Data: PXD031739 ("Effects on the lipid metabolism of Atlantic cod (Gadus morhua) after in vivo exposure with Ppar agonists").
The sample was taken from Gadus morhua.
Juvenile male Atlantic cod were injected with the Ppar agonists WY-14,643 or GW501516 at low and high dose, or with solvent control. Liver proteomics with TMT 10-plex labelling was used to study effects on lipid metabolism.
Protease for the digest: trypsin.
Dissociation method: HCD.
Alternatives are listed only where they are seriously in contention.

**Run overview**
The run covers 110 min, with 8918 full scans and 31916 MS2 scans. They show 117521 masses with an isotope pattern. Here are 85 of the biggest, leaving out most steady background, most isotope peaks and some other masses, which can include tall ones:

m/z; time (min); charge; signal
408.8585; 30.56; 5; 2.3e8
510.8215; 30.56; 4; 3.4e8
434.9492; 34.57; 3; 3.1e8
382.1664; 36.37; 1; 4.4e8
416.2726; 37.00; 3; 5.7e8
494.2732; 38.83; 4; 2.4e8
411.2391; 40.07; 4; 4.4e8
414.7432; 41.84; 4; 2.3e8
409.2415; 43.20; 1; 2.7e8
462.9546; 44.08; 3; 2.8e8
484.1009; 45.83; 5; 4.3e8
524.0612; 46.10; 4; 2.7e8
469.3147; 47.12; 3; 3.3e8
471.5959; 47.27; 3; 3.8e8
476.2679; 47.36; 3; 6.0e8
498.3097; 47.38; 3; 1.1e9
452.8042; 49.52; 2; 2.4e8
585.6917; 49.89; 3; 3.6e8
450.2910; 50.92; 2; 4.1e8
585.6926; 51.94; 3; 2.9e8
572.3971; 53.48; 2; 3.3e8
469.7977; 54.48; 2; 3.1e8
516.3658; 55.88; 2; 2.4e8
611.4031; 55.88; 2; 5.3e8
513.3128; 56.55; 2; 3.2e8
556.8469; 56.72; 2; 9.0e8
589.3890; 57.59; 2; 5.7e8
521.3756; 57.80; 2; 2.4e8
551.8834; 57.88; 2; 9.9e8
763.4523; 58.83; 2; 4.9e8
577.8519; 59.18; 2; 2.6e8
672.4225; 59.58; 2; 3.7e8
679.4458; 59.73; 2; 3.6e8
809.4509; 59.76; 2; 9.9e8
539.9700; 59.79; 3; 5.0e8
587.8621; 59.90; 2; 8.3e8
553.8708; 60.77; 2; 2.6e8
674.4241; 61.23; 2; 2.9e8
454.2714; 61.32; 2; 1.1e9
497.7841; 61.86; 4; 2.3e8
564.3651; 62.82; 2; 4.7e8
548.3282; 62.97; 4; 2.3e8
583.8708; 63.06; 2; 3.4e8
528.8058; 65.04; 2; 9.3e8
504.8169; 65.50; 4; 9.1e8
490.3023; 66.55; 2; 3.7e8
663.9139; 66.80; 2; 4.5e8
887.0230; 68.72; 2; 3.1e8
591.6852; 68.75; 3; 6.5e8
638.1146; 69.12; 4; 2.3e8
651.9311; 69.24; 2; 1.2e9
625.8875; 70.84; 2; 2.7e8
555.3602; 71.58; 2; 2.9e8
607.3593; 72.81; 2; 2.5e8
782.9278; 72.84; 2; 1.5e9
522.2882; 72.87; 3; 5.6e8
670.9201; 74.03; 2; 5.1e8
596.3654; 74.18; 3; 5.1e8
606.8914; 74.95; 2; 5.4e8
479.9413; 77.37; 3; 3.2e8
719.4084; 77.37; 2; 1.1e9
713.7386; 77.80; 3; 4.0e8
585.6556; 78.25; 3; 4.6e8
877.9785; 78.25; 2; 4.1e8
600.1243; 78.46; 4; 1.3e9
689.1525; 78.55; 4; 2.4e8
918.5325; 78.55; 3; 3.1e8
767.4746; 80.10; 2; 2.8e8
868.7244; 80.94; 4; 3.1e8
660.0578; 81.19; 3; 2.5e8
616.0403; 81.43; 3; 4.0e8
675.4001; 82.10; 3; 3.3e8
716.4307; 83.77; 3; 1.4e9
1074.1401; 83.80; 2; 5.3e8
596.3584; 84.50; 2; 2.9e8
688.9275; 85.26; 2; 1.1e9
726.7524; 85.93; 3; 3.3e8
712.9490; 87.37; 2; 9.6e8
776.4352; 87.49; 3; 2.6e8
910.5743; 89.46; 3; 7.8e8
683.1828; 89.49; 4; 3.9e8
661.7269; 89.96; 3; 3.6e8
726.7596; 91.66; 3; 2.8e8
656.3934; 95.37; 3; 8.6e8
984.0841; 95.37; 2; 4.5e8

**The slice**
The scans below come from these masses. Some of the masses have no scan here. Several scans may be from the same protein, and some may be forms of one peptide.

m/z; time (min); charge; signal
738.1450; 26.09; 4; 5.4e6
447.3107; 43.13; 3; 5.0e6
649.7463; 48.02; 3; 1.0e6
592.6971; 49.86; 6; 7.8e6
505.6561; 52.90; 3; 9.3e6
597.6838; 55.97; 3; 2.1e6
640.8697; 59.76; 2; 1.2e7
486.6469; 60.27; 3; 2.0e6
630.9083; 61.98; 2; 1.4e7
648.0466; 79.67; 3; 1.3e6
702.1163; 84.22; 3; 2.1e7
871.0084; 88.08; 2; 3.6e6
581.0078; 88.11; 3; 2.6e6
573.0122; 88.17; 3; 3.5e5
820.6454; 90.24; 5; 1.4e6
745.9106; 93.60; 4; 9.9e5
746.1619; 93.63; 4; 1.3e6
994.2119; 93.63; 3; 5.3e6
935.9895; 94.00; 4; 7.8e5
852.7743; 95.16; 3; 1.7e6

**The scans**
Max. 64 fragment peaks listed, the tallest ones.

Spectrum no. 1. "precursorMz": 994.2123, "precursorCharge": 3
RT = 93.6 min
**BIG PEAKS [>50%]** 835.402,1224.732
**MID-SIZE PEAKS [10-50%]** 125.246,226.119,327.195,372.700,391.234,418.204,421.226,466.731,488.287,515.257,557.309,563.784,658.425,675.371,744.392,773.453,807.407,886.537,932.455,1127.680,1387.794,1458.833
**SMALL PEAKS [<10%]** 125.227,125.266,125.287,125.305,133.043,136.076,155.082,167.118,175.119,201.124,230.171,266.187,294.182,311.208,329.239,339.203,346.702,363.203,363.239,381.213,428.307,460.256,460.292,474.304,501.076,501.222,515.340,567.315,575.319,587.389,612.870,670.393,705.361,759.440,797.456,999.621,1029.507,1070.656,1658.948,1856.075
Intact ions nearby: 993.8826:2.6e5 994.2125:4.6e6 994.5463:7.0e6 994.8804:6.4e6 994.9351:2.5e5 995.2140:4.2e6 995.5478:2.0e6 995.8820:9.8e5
Matched peaks: 175.119 is y1 +R | 474.304 is y4 +SVL | 587.389 is y5 +L | 658.425 is y6 +A | 773.453 is y7 +D | 886.537 is y8 +I | 999.621 is y9 +I | 1070.656 is y10 +A | 1127.680 is y11 +G | 1224.732 is y12 +P | 612.870 is y12++ | 1387.794 is y13 +Y | 1458.833 is y14 +A | 1658.948 is y16 +SL | 329.239 is b1 +[TMT6plex]-V | 428.307 is b2 +V | 515.340 is b3 +S | 675.371 is b4 +C[Carbamidomethyl] | 835.402 is b5 +C[Carbamidomethyl] | 932.455 is b6 +P | 1029.507 is b7 +P | 807.407 is a5 | 155.082 is PG internal | 201.124 is SL internal | 226.119 is PGA internal | 294.182 is PPV internal | 339.203 is PGAI internal | 381.213 is PPVS internal | 391.234 is PPPV internal | 488.287 is PPPPV internal | 567.315 is PGAIID internal | 575.319 is PPPPVS internal | 133.043 is imm(C(cam)) | 136.076 is imm(Y) | 230.171 is cleaved tag
Candidate: [TMT6plex]-VVSC[Carbamidomethyl]C[Carbamidomethyl]PPPPVSLAYPGAIIDALSVLR - 99%
Source protein: 2-hydroxyacyl-CoA lyase (hacl1, A0A8C5BW09)

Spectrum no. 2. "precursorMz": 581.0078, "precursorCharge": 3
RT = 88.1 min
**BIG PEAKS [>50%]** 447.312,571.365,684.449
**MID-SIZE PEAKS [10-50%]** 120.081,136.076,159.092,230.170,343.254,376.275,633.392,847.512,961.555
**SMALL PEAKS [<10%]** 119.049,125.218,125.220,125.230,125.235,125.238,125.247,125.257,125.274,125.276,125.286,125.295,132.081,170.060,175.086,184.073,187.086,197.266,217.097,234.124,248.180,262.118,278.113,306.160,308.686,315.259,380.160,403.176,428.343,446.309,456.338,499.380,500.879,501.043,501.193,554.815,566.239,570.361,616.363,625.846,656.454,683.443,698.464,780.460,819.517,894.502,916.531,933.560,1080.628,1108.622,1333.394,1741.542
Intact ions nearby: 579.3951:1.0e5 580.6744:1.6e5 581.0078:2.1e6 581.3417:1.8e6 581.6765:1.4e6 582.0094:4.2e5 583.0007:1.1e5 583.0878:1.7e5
Matched peaks: 376.275 is y1 +K[TMT6plex] | 447.312 is y2 +A | 633.392 is y3 +W | 780.460 is y4 +F | 894.502 is y5 +N | 343.254 is b1 +[TMT6plex]-L | 456.338 is b2 +L | 571.365 is b3 +D | 684.449 is b4 +I | 847.512 is b5 +Y | 961.555 is b6 +N | 1108.622 is b7 +F | 616.363 is y3-NH3 | 308.686 is y3-NH3++ | 315.259 is a1 | 428.343 is a2 | 656.454 is a4 | 819.517 is a5 | 933.560 is a6 | 1080.628 is a7 | 234.124 is NF-CO internal | 262.118 is NF internal | 278.113 is YN internal | 120.081 is imm(F) | 136.076 is imm(Y) | 159.092 is imm(W) | 230.170 is cleaved tag
Candidate: [TMT6plex]-LLDIYNFWAK[TMT6plex] - 99%
Source protein: Srp40 C-terminal domain-containing protein (nolc1, A0A8C5BZV4)

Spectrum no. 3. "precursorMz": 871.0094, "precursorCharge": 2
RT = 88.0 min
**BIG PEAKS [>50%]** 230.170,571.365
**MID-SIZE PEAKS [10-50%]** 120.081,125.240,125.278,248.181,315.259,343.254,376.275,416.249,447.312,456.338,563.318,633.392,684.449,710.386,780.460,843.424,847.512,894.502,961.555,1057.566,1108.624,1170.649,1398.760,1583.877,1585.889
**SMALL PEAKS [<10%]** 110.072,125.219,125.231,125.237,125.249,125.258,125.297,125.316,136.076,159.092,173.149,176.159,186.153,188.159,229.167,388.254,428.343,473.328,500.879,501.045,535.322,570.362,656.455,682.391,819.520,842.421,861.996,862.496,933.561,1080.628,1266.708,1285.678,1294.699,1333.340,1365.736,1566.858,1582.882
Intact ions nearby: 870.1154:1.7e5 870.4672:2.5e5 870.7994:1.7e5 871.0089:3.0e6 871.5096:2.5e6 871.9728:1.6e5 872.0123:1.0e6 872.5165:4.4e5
The same neutral mass as scan 2, in a different charge state and at about the same time. Recurring here: scan 2's b5, b6, b7, y1, y2, y3, y4 and y5.
Matched peaks: 376.275 is y1 +K[TMT6plex] | 447.312 is y2 +A | 633.392 is y3 +W | 780.460 is y4 +F | 894.502 is y5 +N | 1057.566 is y6 +Y | 1170.649 is y7 +I | 1285.678 is y8 +D | 1398.760 is y9 +L | 343.254 is b1 +[TMT6plex]-L | 456.338 is b2 +L | 571.365 is b3 +D | 684.449 is b4 +I | 847.512 is b5 +Y | 961.555 is b6 +N | 1108.624 is b7 +F | 1294.699 is b8 +W | 1365.736 is b9 +A | 315.259 is a1 | 428.343 is a2 | 656.455 is a4 | 819.520 is a5 | 933.561 is a6 | 1080.628 is a7 | 1266.708 is a8 | 861.996 is parent-H2O++ | 862.496 is parent-NH3++ | 120.081 is imm(F) | 136.076 is imm(Y) | 159.092 is imm(W) | 230.170 is cleaved tag
Candidate: [TMT6plex]-LLDIYNFWAK[TMT6plex] - 99%
Source protein: Srp40 C-terminal domain-containing protein (nolc1, A0A8C5BZV4)

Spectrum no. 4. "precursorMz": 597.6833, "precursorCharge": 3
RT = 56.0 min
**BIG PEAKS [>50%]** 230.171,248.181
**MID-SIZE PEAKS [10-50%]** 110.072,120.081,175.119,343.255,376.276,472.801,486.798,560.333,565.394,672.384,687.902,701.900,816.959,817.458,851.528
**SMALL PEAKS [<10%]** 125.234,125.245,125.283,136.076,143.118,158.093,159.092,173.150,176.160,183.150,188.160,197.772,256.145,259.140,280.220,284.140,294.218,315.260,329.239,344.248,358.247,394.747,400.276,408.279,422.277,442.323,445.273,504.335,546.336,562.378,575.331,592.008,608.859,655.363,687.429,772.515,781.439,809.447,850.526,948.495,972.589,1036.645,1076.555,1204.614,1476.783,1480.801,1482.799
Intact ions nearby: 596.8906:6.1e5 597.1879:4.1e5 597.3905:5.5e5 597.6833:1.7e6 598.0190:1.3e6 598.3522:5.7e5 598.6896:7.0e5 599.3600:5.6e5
Matched peaks: 175.119 is y1 +R | 575.331 is y4 +WLT | 672.384 is y5 +P | 948.495 is y7 +EF | 1076.555 is y8 +Q | 1204.614 is y9 +Q | 294.218 is b1++ +[TMT6plex]-K[TMT6plex] | 358.247 is b2++ +Q | 422.277 is b3++ +Q | 972.589 is b4 +E | 486.798 is b4++ | 560.333 is b5++ +F | 608.859 is b6++ +P | 701.900 is b7++ +W | 158.093 is y1-NH3 | 259.140 is y2-NH3 | 655.363 is y5-NH3 | 592.008 is parent-NH3+++ | 120.081 is imm(F) | 159.092 is imm(W) | 230.171 is cleaved tag
Candidate: [TMT6plex]-K[TMT6plex]QQEFPWLTR - 99%
Source protein: 2-hydroxyacyl-CoA lyase (hacl1, A0A8C5BW09)

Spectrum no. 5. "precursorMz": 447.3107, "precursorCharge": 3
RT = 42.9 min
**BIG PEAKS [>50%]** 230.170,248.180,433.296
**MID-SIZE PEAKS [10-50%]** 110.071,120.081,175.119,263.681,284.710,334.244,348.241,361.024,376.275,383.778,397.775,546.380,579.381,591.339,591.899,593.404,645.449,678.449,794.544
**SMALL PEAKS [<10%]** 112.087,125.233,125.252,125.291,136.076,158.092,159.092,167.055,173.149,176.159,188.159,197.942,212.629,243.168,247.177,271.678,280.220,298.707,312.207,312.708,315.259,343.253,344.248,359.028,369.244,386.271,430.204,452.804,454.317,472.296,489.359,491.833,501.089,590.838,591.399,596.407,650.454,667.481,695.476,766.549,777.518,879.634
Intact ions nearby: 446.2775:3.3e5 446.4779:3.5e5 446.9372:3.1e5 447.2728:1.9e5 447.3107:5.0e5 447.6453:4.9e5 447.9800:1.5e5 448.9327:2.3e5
Matched peaks: 376.275 is y1 +K[TMT6plex] | 433.296 is y2 +G | 546.380 is y3 +I | 645.449 is y4 +V | 386.271 is b1 +[TMT6plex]-R | 596.407 is b3 +PL | 298.707 is b3++ | 695.476 is b4 +V | 348.241 is b4++ | 794.544 is b5 +V | 397.775 is b5++ | 454.317 is b6++ +I | 579.381 is b3-NH3 | 678.449 is b4-NH3 | 777.518 is b5-NH3 | 667.481 is a4 | 766.549 is a5 | 112.087 is imm(R-NH3) | 230.170 is cleaved tag
Candidate: [TMT6plex]-RPLVVIGK[TMT6plex] - 99%
Source protein: 2-hydroxyacyl-CoA lyase (hacl1, A0A8C5BW09)

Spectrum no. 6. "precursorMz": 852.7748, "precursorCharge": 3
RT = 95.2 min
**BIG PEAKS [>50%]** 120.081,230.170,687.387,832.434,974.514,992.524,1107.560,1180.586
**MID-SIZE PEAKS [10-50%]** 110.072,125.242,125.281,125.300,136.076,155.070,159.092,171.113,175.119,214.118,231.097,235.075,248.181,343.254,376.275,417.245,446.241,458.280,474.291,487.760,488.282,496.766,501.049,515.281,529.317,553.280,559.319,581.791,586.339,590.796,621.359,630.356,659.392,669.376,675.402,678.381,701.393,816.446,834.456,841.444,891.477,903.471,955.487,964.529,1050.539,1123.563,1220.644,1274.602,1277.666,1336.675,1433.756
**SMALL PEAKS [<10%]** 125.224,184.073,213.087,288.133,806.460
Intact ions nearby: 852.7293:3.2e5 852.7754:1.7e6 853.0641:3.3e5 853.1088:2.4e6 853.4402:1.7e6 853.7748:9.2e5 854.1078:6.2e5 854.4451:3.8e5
Matched peaks: 175.119 is y1 +R | 417.245 is y3 +LE | 488.282 is y4 +A | 559.319 is y5 +A | 630.356 is y6 +A | 701.393 is y7 +A | 832.434 is y8 +M | 903.471 is y9 +A | 1050.539 is y10 +F | 1107.560 is y11 +G | 1220.644 is y12 +L | 1277.666 is y13 +G | 1433.756 is y15 +GV | 343.254 is b1 +[TMT6plex]-L | 458.280 is b2 +D | 529.317 is b3 +A | 586.339 is b4 +G | 687.387 is b5 +T | 834.456 is b6 +F | 891.477 is b7 +G | 992.524 is b8 +T | 1123.563 is b9 +M | 1180.586 is b10 +G | 1336.675 is b12 +VG | 669.376 is b5-H2O | 816.446 is b6-H2O | 974.514 is b8-H2O | 659.392 is a5 | 806.460 is a6 | 964.529 is a8 | 171.113 is GL internal | 214.118 is GVG internal | 120.081 is imm(F) | 230.170 is cleaved tag
Candidate: [TMT6plex]-LDAGTFGTMGVGLGFAMAAAALER - 99%
Source protein: 2-hydroxyacyl-CoA lyase (hacl1, A0A8C5BW09)

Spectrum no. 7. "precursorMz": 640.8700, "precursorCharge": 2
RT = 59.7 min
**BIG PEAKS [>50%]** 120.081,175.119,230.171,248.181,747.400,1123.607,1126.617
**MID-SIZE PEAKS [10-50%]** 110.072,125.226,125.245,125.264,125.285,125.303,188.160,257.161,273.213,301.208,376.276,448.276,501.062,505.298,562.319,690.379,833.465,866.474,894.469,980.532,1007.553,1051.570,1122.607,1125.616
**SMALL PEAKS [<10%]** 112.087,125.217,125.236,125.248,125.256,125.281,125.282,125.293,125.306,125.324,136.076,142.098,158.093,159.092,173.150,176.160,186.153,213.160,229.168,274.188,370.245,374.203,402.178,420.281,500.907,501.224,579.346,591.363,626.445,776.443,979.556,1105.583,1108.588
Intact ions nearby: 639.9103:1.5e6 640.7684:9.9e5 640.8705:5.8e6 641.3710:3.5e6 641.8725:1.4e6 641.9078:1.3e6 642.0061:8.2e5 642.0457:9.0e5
Matched peaks: 175.119 is y1 +R | 274.188 is y2 +V | 591.363 is y5 +GFL | 776.443 is y7 +GQ | 833.465 is y8 +G | 980.532 is y9 +F | 301.208 is b1 +[TMT6plex]-A | 448.276 is b2 +F | 505.298 is b3 +G | 562.319 is b4 +G | 690.379 is b5 +Q | 747.400 is b6 +G | 894.469 is b7 +F | 1007.553 is b8 +L | 158.093 is y1-NH3 | 257.161 is y2-NH3 | 370.245 is y3-NH3 | 273.213 is a1 | 420.281 is a2 | 866.474 is a7 | 979.556 is a8 | 112.087 is imm(R-NH3) | 120.081 is imm(F) | 230.171 is cleaved tag
Candidate: [TMT6plex]-AFGGQGFLVR - 99%
Source protein: 2-hydroxyacyl-CoA lyase (hacl1, A0A8C5BW09)

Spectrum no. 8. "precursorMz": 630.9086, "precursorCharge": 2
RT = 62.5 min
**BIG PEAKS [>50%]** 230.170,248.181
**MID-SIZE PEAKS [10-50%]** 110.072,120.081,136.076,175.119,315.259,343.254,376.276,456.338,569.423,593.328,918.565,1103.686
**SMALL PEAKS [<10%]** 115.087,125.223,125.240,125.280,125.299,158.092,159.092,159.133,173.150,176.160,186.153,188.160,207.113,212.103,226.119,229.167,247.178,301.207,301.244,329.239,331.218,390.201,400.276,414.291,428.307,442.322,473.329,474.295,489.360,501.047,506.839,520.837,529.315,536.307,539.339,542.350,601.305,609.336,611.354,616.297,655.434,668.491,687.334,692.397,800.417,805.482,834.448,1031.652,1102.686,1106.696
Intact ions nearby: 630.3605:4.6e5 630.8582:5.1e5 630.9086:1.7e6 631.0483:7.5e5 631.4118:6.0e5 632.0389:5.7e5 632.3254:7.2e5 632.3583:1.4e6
Matched peaks: 376.276 is y1 +K[TMT6plex] | 536.307 is y2 +C[Carbamidomethyl] | 593.328 is y3 +G | 692.397 is y4 +V | 805.482 is y5 +L | 918.565 is y6 +L | 343.254 is b1 +[TMT6plex]-I | 456.338 is b2 +L | 569.423 is b3 +L | 668.491 is b4 +V | 315.259 is a1 | 230.170 is cleaved tag
Candidate: [TMT6plex]-ILLVGC[Carbamidomethyl]K[TMT6plex] - 99%
Source protein: Rho-related GTP-binding protein RhoE (RND3, A0A8C5A794)

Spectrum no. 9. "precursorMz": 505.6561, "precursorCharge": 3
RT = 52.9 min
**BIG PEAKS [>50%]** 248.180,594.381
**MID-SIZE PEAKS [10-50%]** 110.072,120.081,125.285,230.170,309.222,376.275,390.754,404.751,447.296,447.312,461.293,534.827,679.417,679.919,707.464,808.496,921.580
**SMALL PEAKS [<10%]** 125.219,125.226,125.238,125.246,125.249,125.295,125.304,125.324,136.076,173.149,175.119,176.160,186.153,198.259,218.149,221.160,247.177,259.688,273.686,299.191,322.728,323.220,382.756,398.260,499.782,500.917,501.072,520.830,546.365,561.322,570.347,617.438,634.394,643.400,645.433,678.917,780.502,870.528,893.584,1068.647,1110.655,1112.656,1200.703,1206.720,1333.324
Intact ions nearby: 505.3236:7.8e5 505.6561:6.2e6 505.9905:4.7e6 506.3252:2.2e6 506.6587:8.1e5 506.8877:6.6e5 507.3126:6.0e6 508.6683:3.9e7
Matched peaks: no assignments
Candidate: unknown

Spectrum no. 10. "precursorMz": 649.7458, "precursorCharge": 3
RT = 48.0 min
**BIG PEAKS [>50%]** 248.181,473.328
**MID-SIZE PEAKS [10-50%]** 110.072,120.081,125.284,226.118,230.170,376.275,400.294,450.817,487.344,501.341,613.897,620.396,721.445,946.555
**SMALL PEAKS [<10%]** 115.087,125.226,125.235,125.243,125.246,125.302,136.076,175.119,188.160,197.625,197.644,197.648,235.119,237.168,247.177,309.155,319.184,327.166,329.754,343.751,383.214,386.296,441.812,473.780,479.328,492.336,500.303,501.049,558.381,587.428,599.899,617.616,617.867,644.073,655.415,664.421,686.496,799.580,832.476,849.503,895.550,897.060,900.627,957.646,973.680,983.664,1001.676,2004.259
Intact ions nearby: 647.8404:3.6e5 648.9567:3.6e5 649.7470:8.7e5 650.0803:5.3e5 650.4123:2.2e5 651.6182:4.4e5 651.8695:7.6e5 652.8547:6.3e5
Matched peaks: 376.275 is y1 +K[TMT6plex] | 473.328 is y2 +P | 237.168 is y2++ | 620.396 is y3 +F | 721.445 is y4 +T | 849.503 is y5 +Q | 946.555 is y6 +P | 473.780 is y6++ | 587.428 is b1 +[TMT6plex]-K[TMT6plex] | 686.496 is b2 +V | 343.751 is b2++ | 799.580 is b3 +I | 400.294 is b3++ | 900.627 is b4 +T | 450.817 is b4++ | 1001.676 is b5 +T | 501.341 is b5++ | 613.897 is b7++ +PQ | 664.421 is b8++ +T | 832.476 is y5-NH3 | 441.812 is b4-H2O++ | 983.664 is b5-H2O | 492.336 is b5-H2O++ | 655.415 is b8-H2O++ | 973.680 is a5 | 644.073 is parent-NH3+++ | 226.118 is PQ internal | 309.155 is TPQ-H2O internal | 327.166 is TPQ internal | 120.081 is imm(F) | 230.170 is cleaved tag
Candidate: [TMT6plex]-K[TMT6plex]VITTPQTFPK[TMT6plex] - 99%
Source protein: Srp40 C-terminal domain-containing protein (nolc1, A0A8C5BZV4)

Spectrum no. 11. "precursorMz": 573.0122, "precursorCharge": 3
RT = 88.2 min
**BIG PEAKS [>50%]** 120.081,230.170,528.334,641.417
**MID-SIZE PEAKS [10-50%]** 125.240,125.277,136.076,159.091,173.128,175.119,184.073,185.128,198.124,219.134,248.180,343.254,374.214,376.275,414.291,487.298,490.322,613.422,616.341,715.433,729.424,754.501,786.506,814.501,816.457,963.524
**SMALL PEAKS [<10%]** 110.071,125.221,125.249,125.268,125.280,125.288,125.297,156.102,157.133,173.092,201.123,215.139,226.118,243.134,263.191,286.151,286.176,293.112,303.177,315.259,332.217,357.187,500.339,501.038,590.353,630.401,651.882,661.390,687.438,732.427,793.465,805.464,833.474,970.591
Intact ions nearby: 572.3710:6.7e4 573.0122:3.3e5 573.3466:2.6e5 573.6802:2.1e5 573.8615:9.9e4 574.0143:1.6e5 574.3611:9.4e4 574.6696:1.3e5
Matched peaks: 175.119 is y1 +R | 303.177 is y2 +Q | 374.214 is y3 +A | 487.298 is y4 +L | 616.341 is y5 +E | 729.424 is y6 +L | 816.457 is y7 +S | 963.524 is y8 +F | 343.254 is b1 +[TMT6plex]-L | 414.291 is b2 +A | 528.334 is b3 +N | 641.417 is b4 +L | 754.501 is b5 +L | 286.151 is y2-NH3 | 357.187 is y3-NH3 | 970.591 is b7-H2O | 315.259 is a1 | 500.339 is a3 | 613.422 is a4 | 157.133 is LA-CO internal | 173.128 is SL-CO internal | 185.128 is LA internal | 201.123 is SL internal | 215.139 is LE-CO internal | 243.134 is LE internal | 120.081 is imm(F) | 230.170 is cleaved tag
Candidate: [TMT6plex]-LANLLFSLELAQR - 99%
Source protein: Retinol dehydrogenase 14-like (LOC115544292, A0A8C5A6K3)

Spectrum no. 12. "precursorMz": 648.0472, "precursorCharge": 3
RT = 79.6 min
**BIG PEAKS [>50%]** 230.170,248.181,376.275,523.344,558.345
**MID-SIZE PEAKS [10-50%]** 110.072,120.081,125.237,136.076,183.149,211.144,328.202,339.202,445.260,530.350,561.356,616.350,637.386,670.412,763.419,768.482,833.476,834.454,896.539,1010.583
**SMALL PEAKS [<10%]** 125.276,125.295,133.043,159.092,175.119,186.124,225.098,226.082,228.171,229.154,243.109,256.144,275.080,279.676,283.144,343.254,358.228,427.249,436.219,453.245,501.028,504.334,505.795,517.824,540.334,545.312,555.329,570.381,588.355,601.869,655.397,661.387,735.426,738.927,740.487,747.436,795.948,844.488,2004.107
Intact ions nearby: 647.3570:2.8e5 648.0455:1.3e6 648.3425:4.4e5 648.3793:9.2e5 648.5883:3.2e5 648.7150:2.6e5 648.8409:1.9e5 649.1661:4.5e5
Matched peaks: 376.275 is y1 +K[TMT6plex] | 523.344 is y2 +F | 670.412 is y3 +F | 833.476 is y4 +Y | 358.228 is b1 +[TMT6plex]-Q | 445.260 is b2 +S | 558.345 is b3 +L | 655.397 is b4 +P | 768.482 is b5 +L | 896.539 is b6 +Q | 1010.583 is b7 +N | 427.249 is b2-H2O | 540.334 is b3-H2O | 637.386 is b4-H2O | 530.350 is a3 | 740.487 is a5 | 183.149 is LP-CO internal | 211.144 is LP internal | 243.109 is QN internal | 339.202 is PLQ internal | 453.245 is PLQN internal | 120.081 is imm(F) | 136.076 is imm(Y) | 230.170 is cleaved tag
Candidate: [TMT6plex]-QSLPLQNVYFFK[TMT6plex] - 99%
Source protein: Vitronectin a (VTN, A0A8C4YX94)

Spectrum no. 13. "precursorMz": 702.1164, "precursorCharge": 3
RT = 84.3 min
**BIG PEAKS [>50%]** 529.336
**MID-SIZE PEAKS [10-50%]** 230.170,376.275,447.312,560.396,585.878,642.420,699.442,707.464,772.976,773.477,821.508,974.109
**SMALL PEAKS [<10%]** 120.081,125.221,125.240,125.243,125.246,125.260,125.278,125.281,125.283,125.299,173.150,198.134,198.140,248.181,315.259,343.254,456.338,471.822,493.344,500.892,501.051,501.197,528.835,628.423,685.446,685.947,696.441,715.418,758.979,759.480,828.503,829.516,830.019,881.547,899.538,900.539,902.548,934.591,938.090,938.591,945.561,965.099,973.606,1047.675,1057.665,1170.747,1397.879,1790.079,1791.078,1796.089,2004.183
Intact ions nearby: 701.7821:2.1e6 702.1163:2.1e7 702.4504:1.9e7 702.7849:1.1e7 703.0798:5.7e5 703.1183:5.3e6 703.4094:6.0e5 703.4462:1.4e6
Matched peaks: 376.275 is y1 +K[TMT6plex] | 447.312 is y2 +A | 560.396 is y3 +L | 707.464 is y4 +F | 821.508 is y5 +N | 934.591 is y6 +L | 1047.675 is y7 +I | 881.547 is y11++ | 343.254 is b1 +[TMT6plex]-I | 456.338 is b2 +L | 471.822 is b4++ +K[TMT6plex]E | 1057.665 is b5 +D | 529.336 is b5++ | 1170.747 is b6 +I | 585.878 is b6++ | 642.420 is b7++ +L | 1397.879 is b8 +N | 699.442 is b8++ | 772.976 is b9++ +F | 829.516 is b10++ +L | 315.259 is a1 | 696.441 is parent-NH3+++ | 715.418 is LK[TMT6plex]ED internal | 120.081 is imm(F) | 230.170 is cleaved tag | 773.477 is b9++ iso1 | 830.019 is b10++ iso1
Candidate: [TMT6plex]-ILK[TMT6plex]EDILNFLAK[TMT6plex] - 99%
Source protein: Dihydrolipoamide acetyltransferase component of pyruvate dehydrogenase complex (DBT, A0A8C5B153)

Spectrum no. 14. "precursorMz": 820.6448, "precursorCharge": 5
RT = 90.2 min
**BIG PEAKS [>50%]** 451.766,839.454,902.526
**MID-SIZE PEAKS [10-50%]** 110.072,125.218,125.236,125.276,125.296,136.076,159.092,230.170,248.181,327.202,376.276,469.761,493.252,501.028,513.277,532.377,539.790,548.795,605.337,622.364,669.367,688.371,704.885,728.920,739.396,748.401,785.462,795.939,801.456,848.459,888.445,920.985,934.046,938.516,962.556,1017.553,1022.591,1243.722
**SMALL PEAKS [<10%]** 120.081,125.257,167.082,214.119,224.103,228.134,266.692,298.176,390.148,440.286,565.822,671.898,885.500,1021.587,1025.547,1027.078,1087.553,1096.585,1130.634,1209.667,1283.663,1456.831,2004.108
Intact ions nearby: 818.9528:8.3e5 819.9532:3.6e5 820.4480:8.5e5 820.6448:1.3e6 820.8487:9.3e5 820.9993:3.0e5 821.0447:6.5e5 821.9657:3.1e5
Matched peaks: 376.276 is y1 +K[TMT6plex] | 532.377 is y2 +R | 266.692 is y2++ | 902.526 is y6 | 451.766 is y6++ | 1017.553 is y7 +D | 1130.634 is y8 +I | 565.822 is y8++ | 1243.722 is y9 +L | 622.364 is y9++ | 671.898 is y10++ +V | 1456.831 is y11 +N | 728.920 is y11++ | 785.462 is y12++ +I | 934.046 is y15++ +PSL | 962.556 is y16++ +G | 1027.078 is y17++ +E | 688.371 is b4 | 801.456 is b5 +L | 938.516 is b6 +H | 469.761 is b6++ | 1025.547 is b7 +S | 513.277 is b7++ | 1096.585 is b8 +A | 548.795 is b8++ | 1209.667 is b9 +L | 605.337 is b9++ | 669.367 is b10++ +Q | 704.885 is b11++ +A | 748.401 is b12++ +S | 848.459 is b14++ +LS | 1087.553 is b17++ +YWE | 885.500 is y6-NH3 | 539.790 is b8-H2O++ | 739.396 is b12-H2O++ | 795.939 is b13-H2O++ | 839.454 is b14-H2O++ | 920.985 is b15-H2O++ | 214.119 is NV internal | 228.134 is IN internal | 298.176 is PSL internal | 327.202 is INV internal | 440.286 is LINV internal | 110.072 is imm(H) | 136.076 is imm(Y) | 159.092 is imm(W) | 230.170 is cleaved tag
Candidate: [TMT6plex]-TVEELHSALQASLSYWEGPSLINVLIDPASDRK[TMT6plex] at M+2 - 99%
Source protein: 2-hydroxyacyl-CoA lyase (hacl1, A0A8C5BW09)

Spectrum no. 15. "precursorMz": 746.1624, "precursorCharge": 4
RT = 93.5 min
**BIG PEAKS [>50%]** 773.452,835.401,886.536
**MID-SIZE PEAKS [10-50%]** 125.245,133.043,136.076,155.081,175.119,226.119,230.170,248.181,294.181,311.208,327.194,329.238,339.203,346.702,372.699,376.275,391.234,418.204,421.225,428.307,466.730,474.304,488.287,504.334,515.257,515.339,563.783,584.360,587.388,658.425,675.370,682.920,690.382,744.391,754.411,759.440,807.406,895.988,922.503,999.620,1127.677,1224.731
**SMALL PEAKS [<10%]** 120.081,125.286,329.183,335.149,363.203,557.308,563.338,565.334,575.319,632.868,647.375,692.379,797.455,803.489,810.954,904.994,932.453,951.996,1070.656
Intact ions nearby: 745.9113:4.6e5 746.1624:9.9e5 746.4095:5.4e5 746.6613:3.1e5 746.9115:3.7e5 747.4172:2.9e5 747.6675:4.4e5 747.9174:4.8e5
Matched peaks: 175.119 is y1 +R | 474.304 is y4 +SVL | 587.388 is y5 +L | 658.425 is y6 +A | 773.452 is y7 +D | 886.536 is y8 +I | 999.620 is y9 +I | 1070.656 is y10 +A | 1127.677 is y11 +G | 1224.731 is y12 +P | 329.238 is b1 +[TMT6plex]-V | 428.307 is b2 +V | 515.339 is b3 +S | 675.370 is b4 +C[Carbamidomethyl] | 835.401 is b5 +C[Carbamidomethyl] | 932.453 is b6 +P | 647.375 is a4 | 807.406 is a5 | 155.081 is PG internal | 226.119 is PGA internal | 294.181 is PPV internal | 339.203 is PGAI internal | 391.234 is PPPV internal | 488.287 is PPPPV internal | 565.334 is PPVSLA internal | 575.319 is PPPPVS internal | 133.043 is imm(C(cam)) | 136.076 is imm(Y) | 230.170 is cleaved tag
Candidate: [TMT6plex]-VVSC[Carbamidomethyl]C[Carbamidomethyl]PPPPVSLAYPGAIIDALSVLR at M+1 - 99%
Source protein: 2-hydroxyacyl-CoA lyase (hacl1, A0A8C5BW09)

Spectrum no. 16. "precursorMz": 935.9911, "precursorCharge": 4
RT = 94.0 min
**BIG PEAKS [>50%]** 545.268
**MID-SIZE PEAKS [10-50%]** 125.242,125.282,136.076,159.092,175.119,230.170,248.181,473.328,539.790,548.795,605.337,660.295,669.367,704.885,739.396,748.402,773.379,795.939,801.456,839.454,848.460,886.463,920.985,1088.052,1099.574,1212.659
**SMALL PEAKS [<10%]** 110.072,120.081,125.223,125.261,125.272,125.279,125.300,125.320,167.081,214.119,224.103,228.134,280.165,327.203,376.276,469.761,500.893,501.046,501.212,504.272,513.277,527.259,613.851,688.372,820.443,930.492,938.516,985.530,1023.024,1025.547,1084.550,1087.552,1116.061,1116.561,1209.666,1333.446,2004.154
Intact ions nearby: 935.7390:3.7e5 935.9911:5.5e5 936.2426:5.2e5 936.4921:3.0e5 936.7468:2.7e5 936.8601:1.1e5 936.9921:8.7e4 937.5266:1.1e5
Matched peaks: 175.119 is y1 +R | 545.268 is y5 | 660.295 is y6 +D | 773.379 is y7 +I | 886.463 is y8 +L | 985.530 is y9 +V | 1099.574 is y10 +N | 1212.659 is y11 +I | 688.372 is b4 | 801.456 is b5 +L | 938.516 is b6 +H | 469.761 is b6++ | 1025.547 is b7 +S | 513.277 is b7++ | 548.795 is b8++ +A | 1209.666 is b9 +L | 605.337 is b9++ | 669.367 is b10++ +Q | 704.885 is b11++ +A | 748.402 is b12++ +S | 848.460 is b14++ +LS | 1023.024 is b16++ +YW | 1087.552 is b17++ +E | 1116.061 is b18++ +G | 527.259 is y5-H2O | 504.272 is b7-H2O++ | 539.790 is b8-H2O++ | 739.396 is b12-H2O++ | 795.939 is b13-H2O++ | 839.454 is b14-H2O++ | 920.985 is b15-H2O++ | 214.119 is NV internal | 228.134 is IN internal | 327.203 is INV internal | 110.072 is imm(H) | 136.076 is imm(Y) | 159.092 is imm(W) | 230.170 is cleaved tag | 1088.052 is b17++ iso1 | 1116.561 is b18++ iso1
Candidate: [TMT6plex]-TVEELHSALQASLSYWEGPSLINVLIDPASDR at M+1 - 99%
Source protein: 2-hydroxyacyl-CoA lyase (hacl1, A0A8C5BW09)

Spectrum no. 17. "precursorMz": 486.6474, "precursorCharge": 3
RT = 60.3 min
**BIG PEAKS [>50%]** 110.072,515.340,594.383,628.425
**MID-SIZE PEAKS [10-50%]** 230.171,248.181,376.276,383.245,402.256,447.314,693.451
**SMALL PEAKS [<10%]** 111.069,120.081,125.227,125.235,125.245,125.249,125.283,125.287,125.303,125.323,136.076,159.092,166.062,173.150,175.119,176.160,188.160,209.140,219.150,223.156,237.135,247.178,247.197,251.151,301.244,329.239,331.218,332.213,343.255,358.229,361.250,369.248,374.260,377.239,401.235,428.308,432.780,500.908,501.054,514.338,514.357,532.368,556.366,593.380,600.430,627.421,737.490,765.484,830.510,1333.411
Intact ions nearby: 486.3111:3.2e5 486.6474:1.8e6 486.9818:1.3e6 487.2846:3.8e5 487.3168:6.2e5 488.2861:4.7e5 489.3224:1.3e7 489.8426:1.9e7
Matched peaks: 376.276 is y1 +K[TMT6plex] | 447.314 is y2 +A | 594.383 is y3 +F | 693.451 is y4 +V | 830.510 is y5 +H | 331.218 is b1 +[TMT6plex]-T | 402.256 is b2 +A | 515.340 is b3 +L | 628.425 is b4 +L | 765.484 is b5 +H | 383.245 is b5++ | 432.780 is b6++ +V | 374.260 is a2 | 600.430 is a4 | 737.490 is a5 | 209.140 is HV-CO internal | 223.156 is LH-CO internal | 237.135 is HV internal | 251.151 is LH internal | 110.072 is imm(H) | 120.081 is imm(F) | 230.171 is cleaved tag
Candidate: [TMT6plex]-TALLHVFAK[TMT6plex] - 99%
Source protein: Rho-related GTP-binding protein RhoE (RND3, A0A8C5A794)

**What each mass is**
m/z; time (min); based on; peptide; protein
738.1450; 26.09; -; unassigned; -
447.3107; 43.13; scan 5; [TMT6plex]-RPLVVIGK[TMT6plex]; hacl1
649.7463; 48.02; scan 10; [TMT6plex]-K[TMT6plex]VITTPQTFPK[TMT6plex]; nolc1
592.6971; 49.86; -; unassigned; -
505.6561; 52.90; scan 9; unassigned; -
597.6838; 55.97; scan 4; [TMT6plex]-K[TMT6plex]QQEFPWLTR; hacl1
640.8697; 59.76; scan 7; [TMT6plex]-AFGGQGFLVR; hacl1
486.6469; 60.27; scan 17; [TMT6plex]-TALLHVFAK[TMT6plex]; RND3
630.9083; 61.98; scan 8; [TMT6plex]-ILLVGC[Carbamidomethyl]K[TMT6plex]; RND3
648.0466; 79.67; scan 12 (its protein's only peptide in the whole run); [TMT6plex]-QSLPLQNVYFFK[TMT6plex]; VTN (rests on one peptide)
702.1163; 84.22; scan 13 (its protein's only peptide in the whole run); [TMT6plex]-ILK[TMT6plex]EDILNFLAK[TMT6plex]; DBT (rests on one peptide)
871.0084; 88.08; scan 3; [TMT6plex]-LLDIYNFWAK[TMT6plex]; nolc1
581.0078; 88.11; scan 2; [TMT6plex]-LLDIYNFWAK[TMT6plex]; nolc1
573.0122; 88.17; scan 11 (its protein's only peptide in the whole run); [TMT6plex]-LANLLFSLELAQR; Retinol dehydrogenase 14-like (A0A8C5A6K3) (rests on one peptide)
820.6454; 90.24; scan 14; [TMT6plex]-TVEELHSALQASLSYWEGPSLINVLIDPASDRK[TMT6plex] at M+2; hacl1
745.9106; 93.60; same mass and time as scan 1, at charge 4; [TMT6plex]-VVSC[Carbamidomethyl]C[Carbamidomethyl]PPPPVSLAYPGAIIDALSVLR; hacl1
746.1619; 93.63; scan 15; [TMT6plex]-VVSC[Carbamidomethyl]C[Carbamidomethyl]PPPPVSLAYPGAIIDALSVLR at M+1; hacl1
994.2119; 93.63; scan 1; [TMT6plex]-VVSC[Carbamidomethyl]C[Carbamidomethyl]PPPPVSLAYPGAIIDALSVLR; hacl1
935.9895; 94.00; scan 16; [TMT6plex]-TVEELHSALQASLSYWEGPSLINVLIDPASDR at M+1; hacl1
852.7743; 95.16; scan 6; [TMT6plex]-LDAGTFGTMGVGLGFAMAAAALER; hacl1

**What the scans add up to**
- Scans 1, 4, 5, 6, 7, 14, 15 and 16: 7 peptides of 2-hydroxyacyl-CoA lyase (hacl1, A0A8C5BW09). These scans cover residues 176-201, 205-212, 414-437 and 520-571 of its 574 residues.
- Scans 2, 3 and 10: 2 peptides of Srp40 C-terminal domain-containing protein (nolc1, A0A8C5BZV4). These scans cover residues 47-56 and 871-881 of its 963 residues.
- Scans 8 and 17: 2 peptides of Rho-related GTP-binding protein RhoE (RND3, A0A8C5A794). These scans cover residues 37-45 and 136-142 of its 249 residues.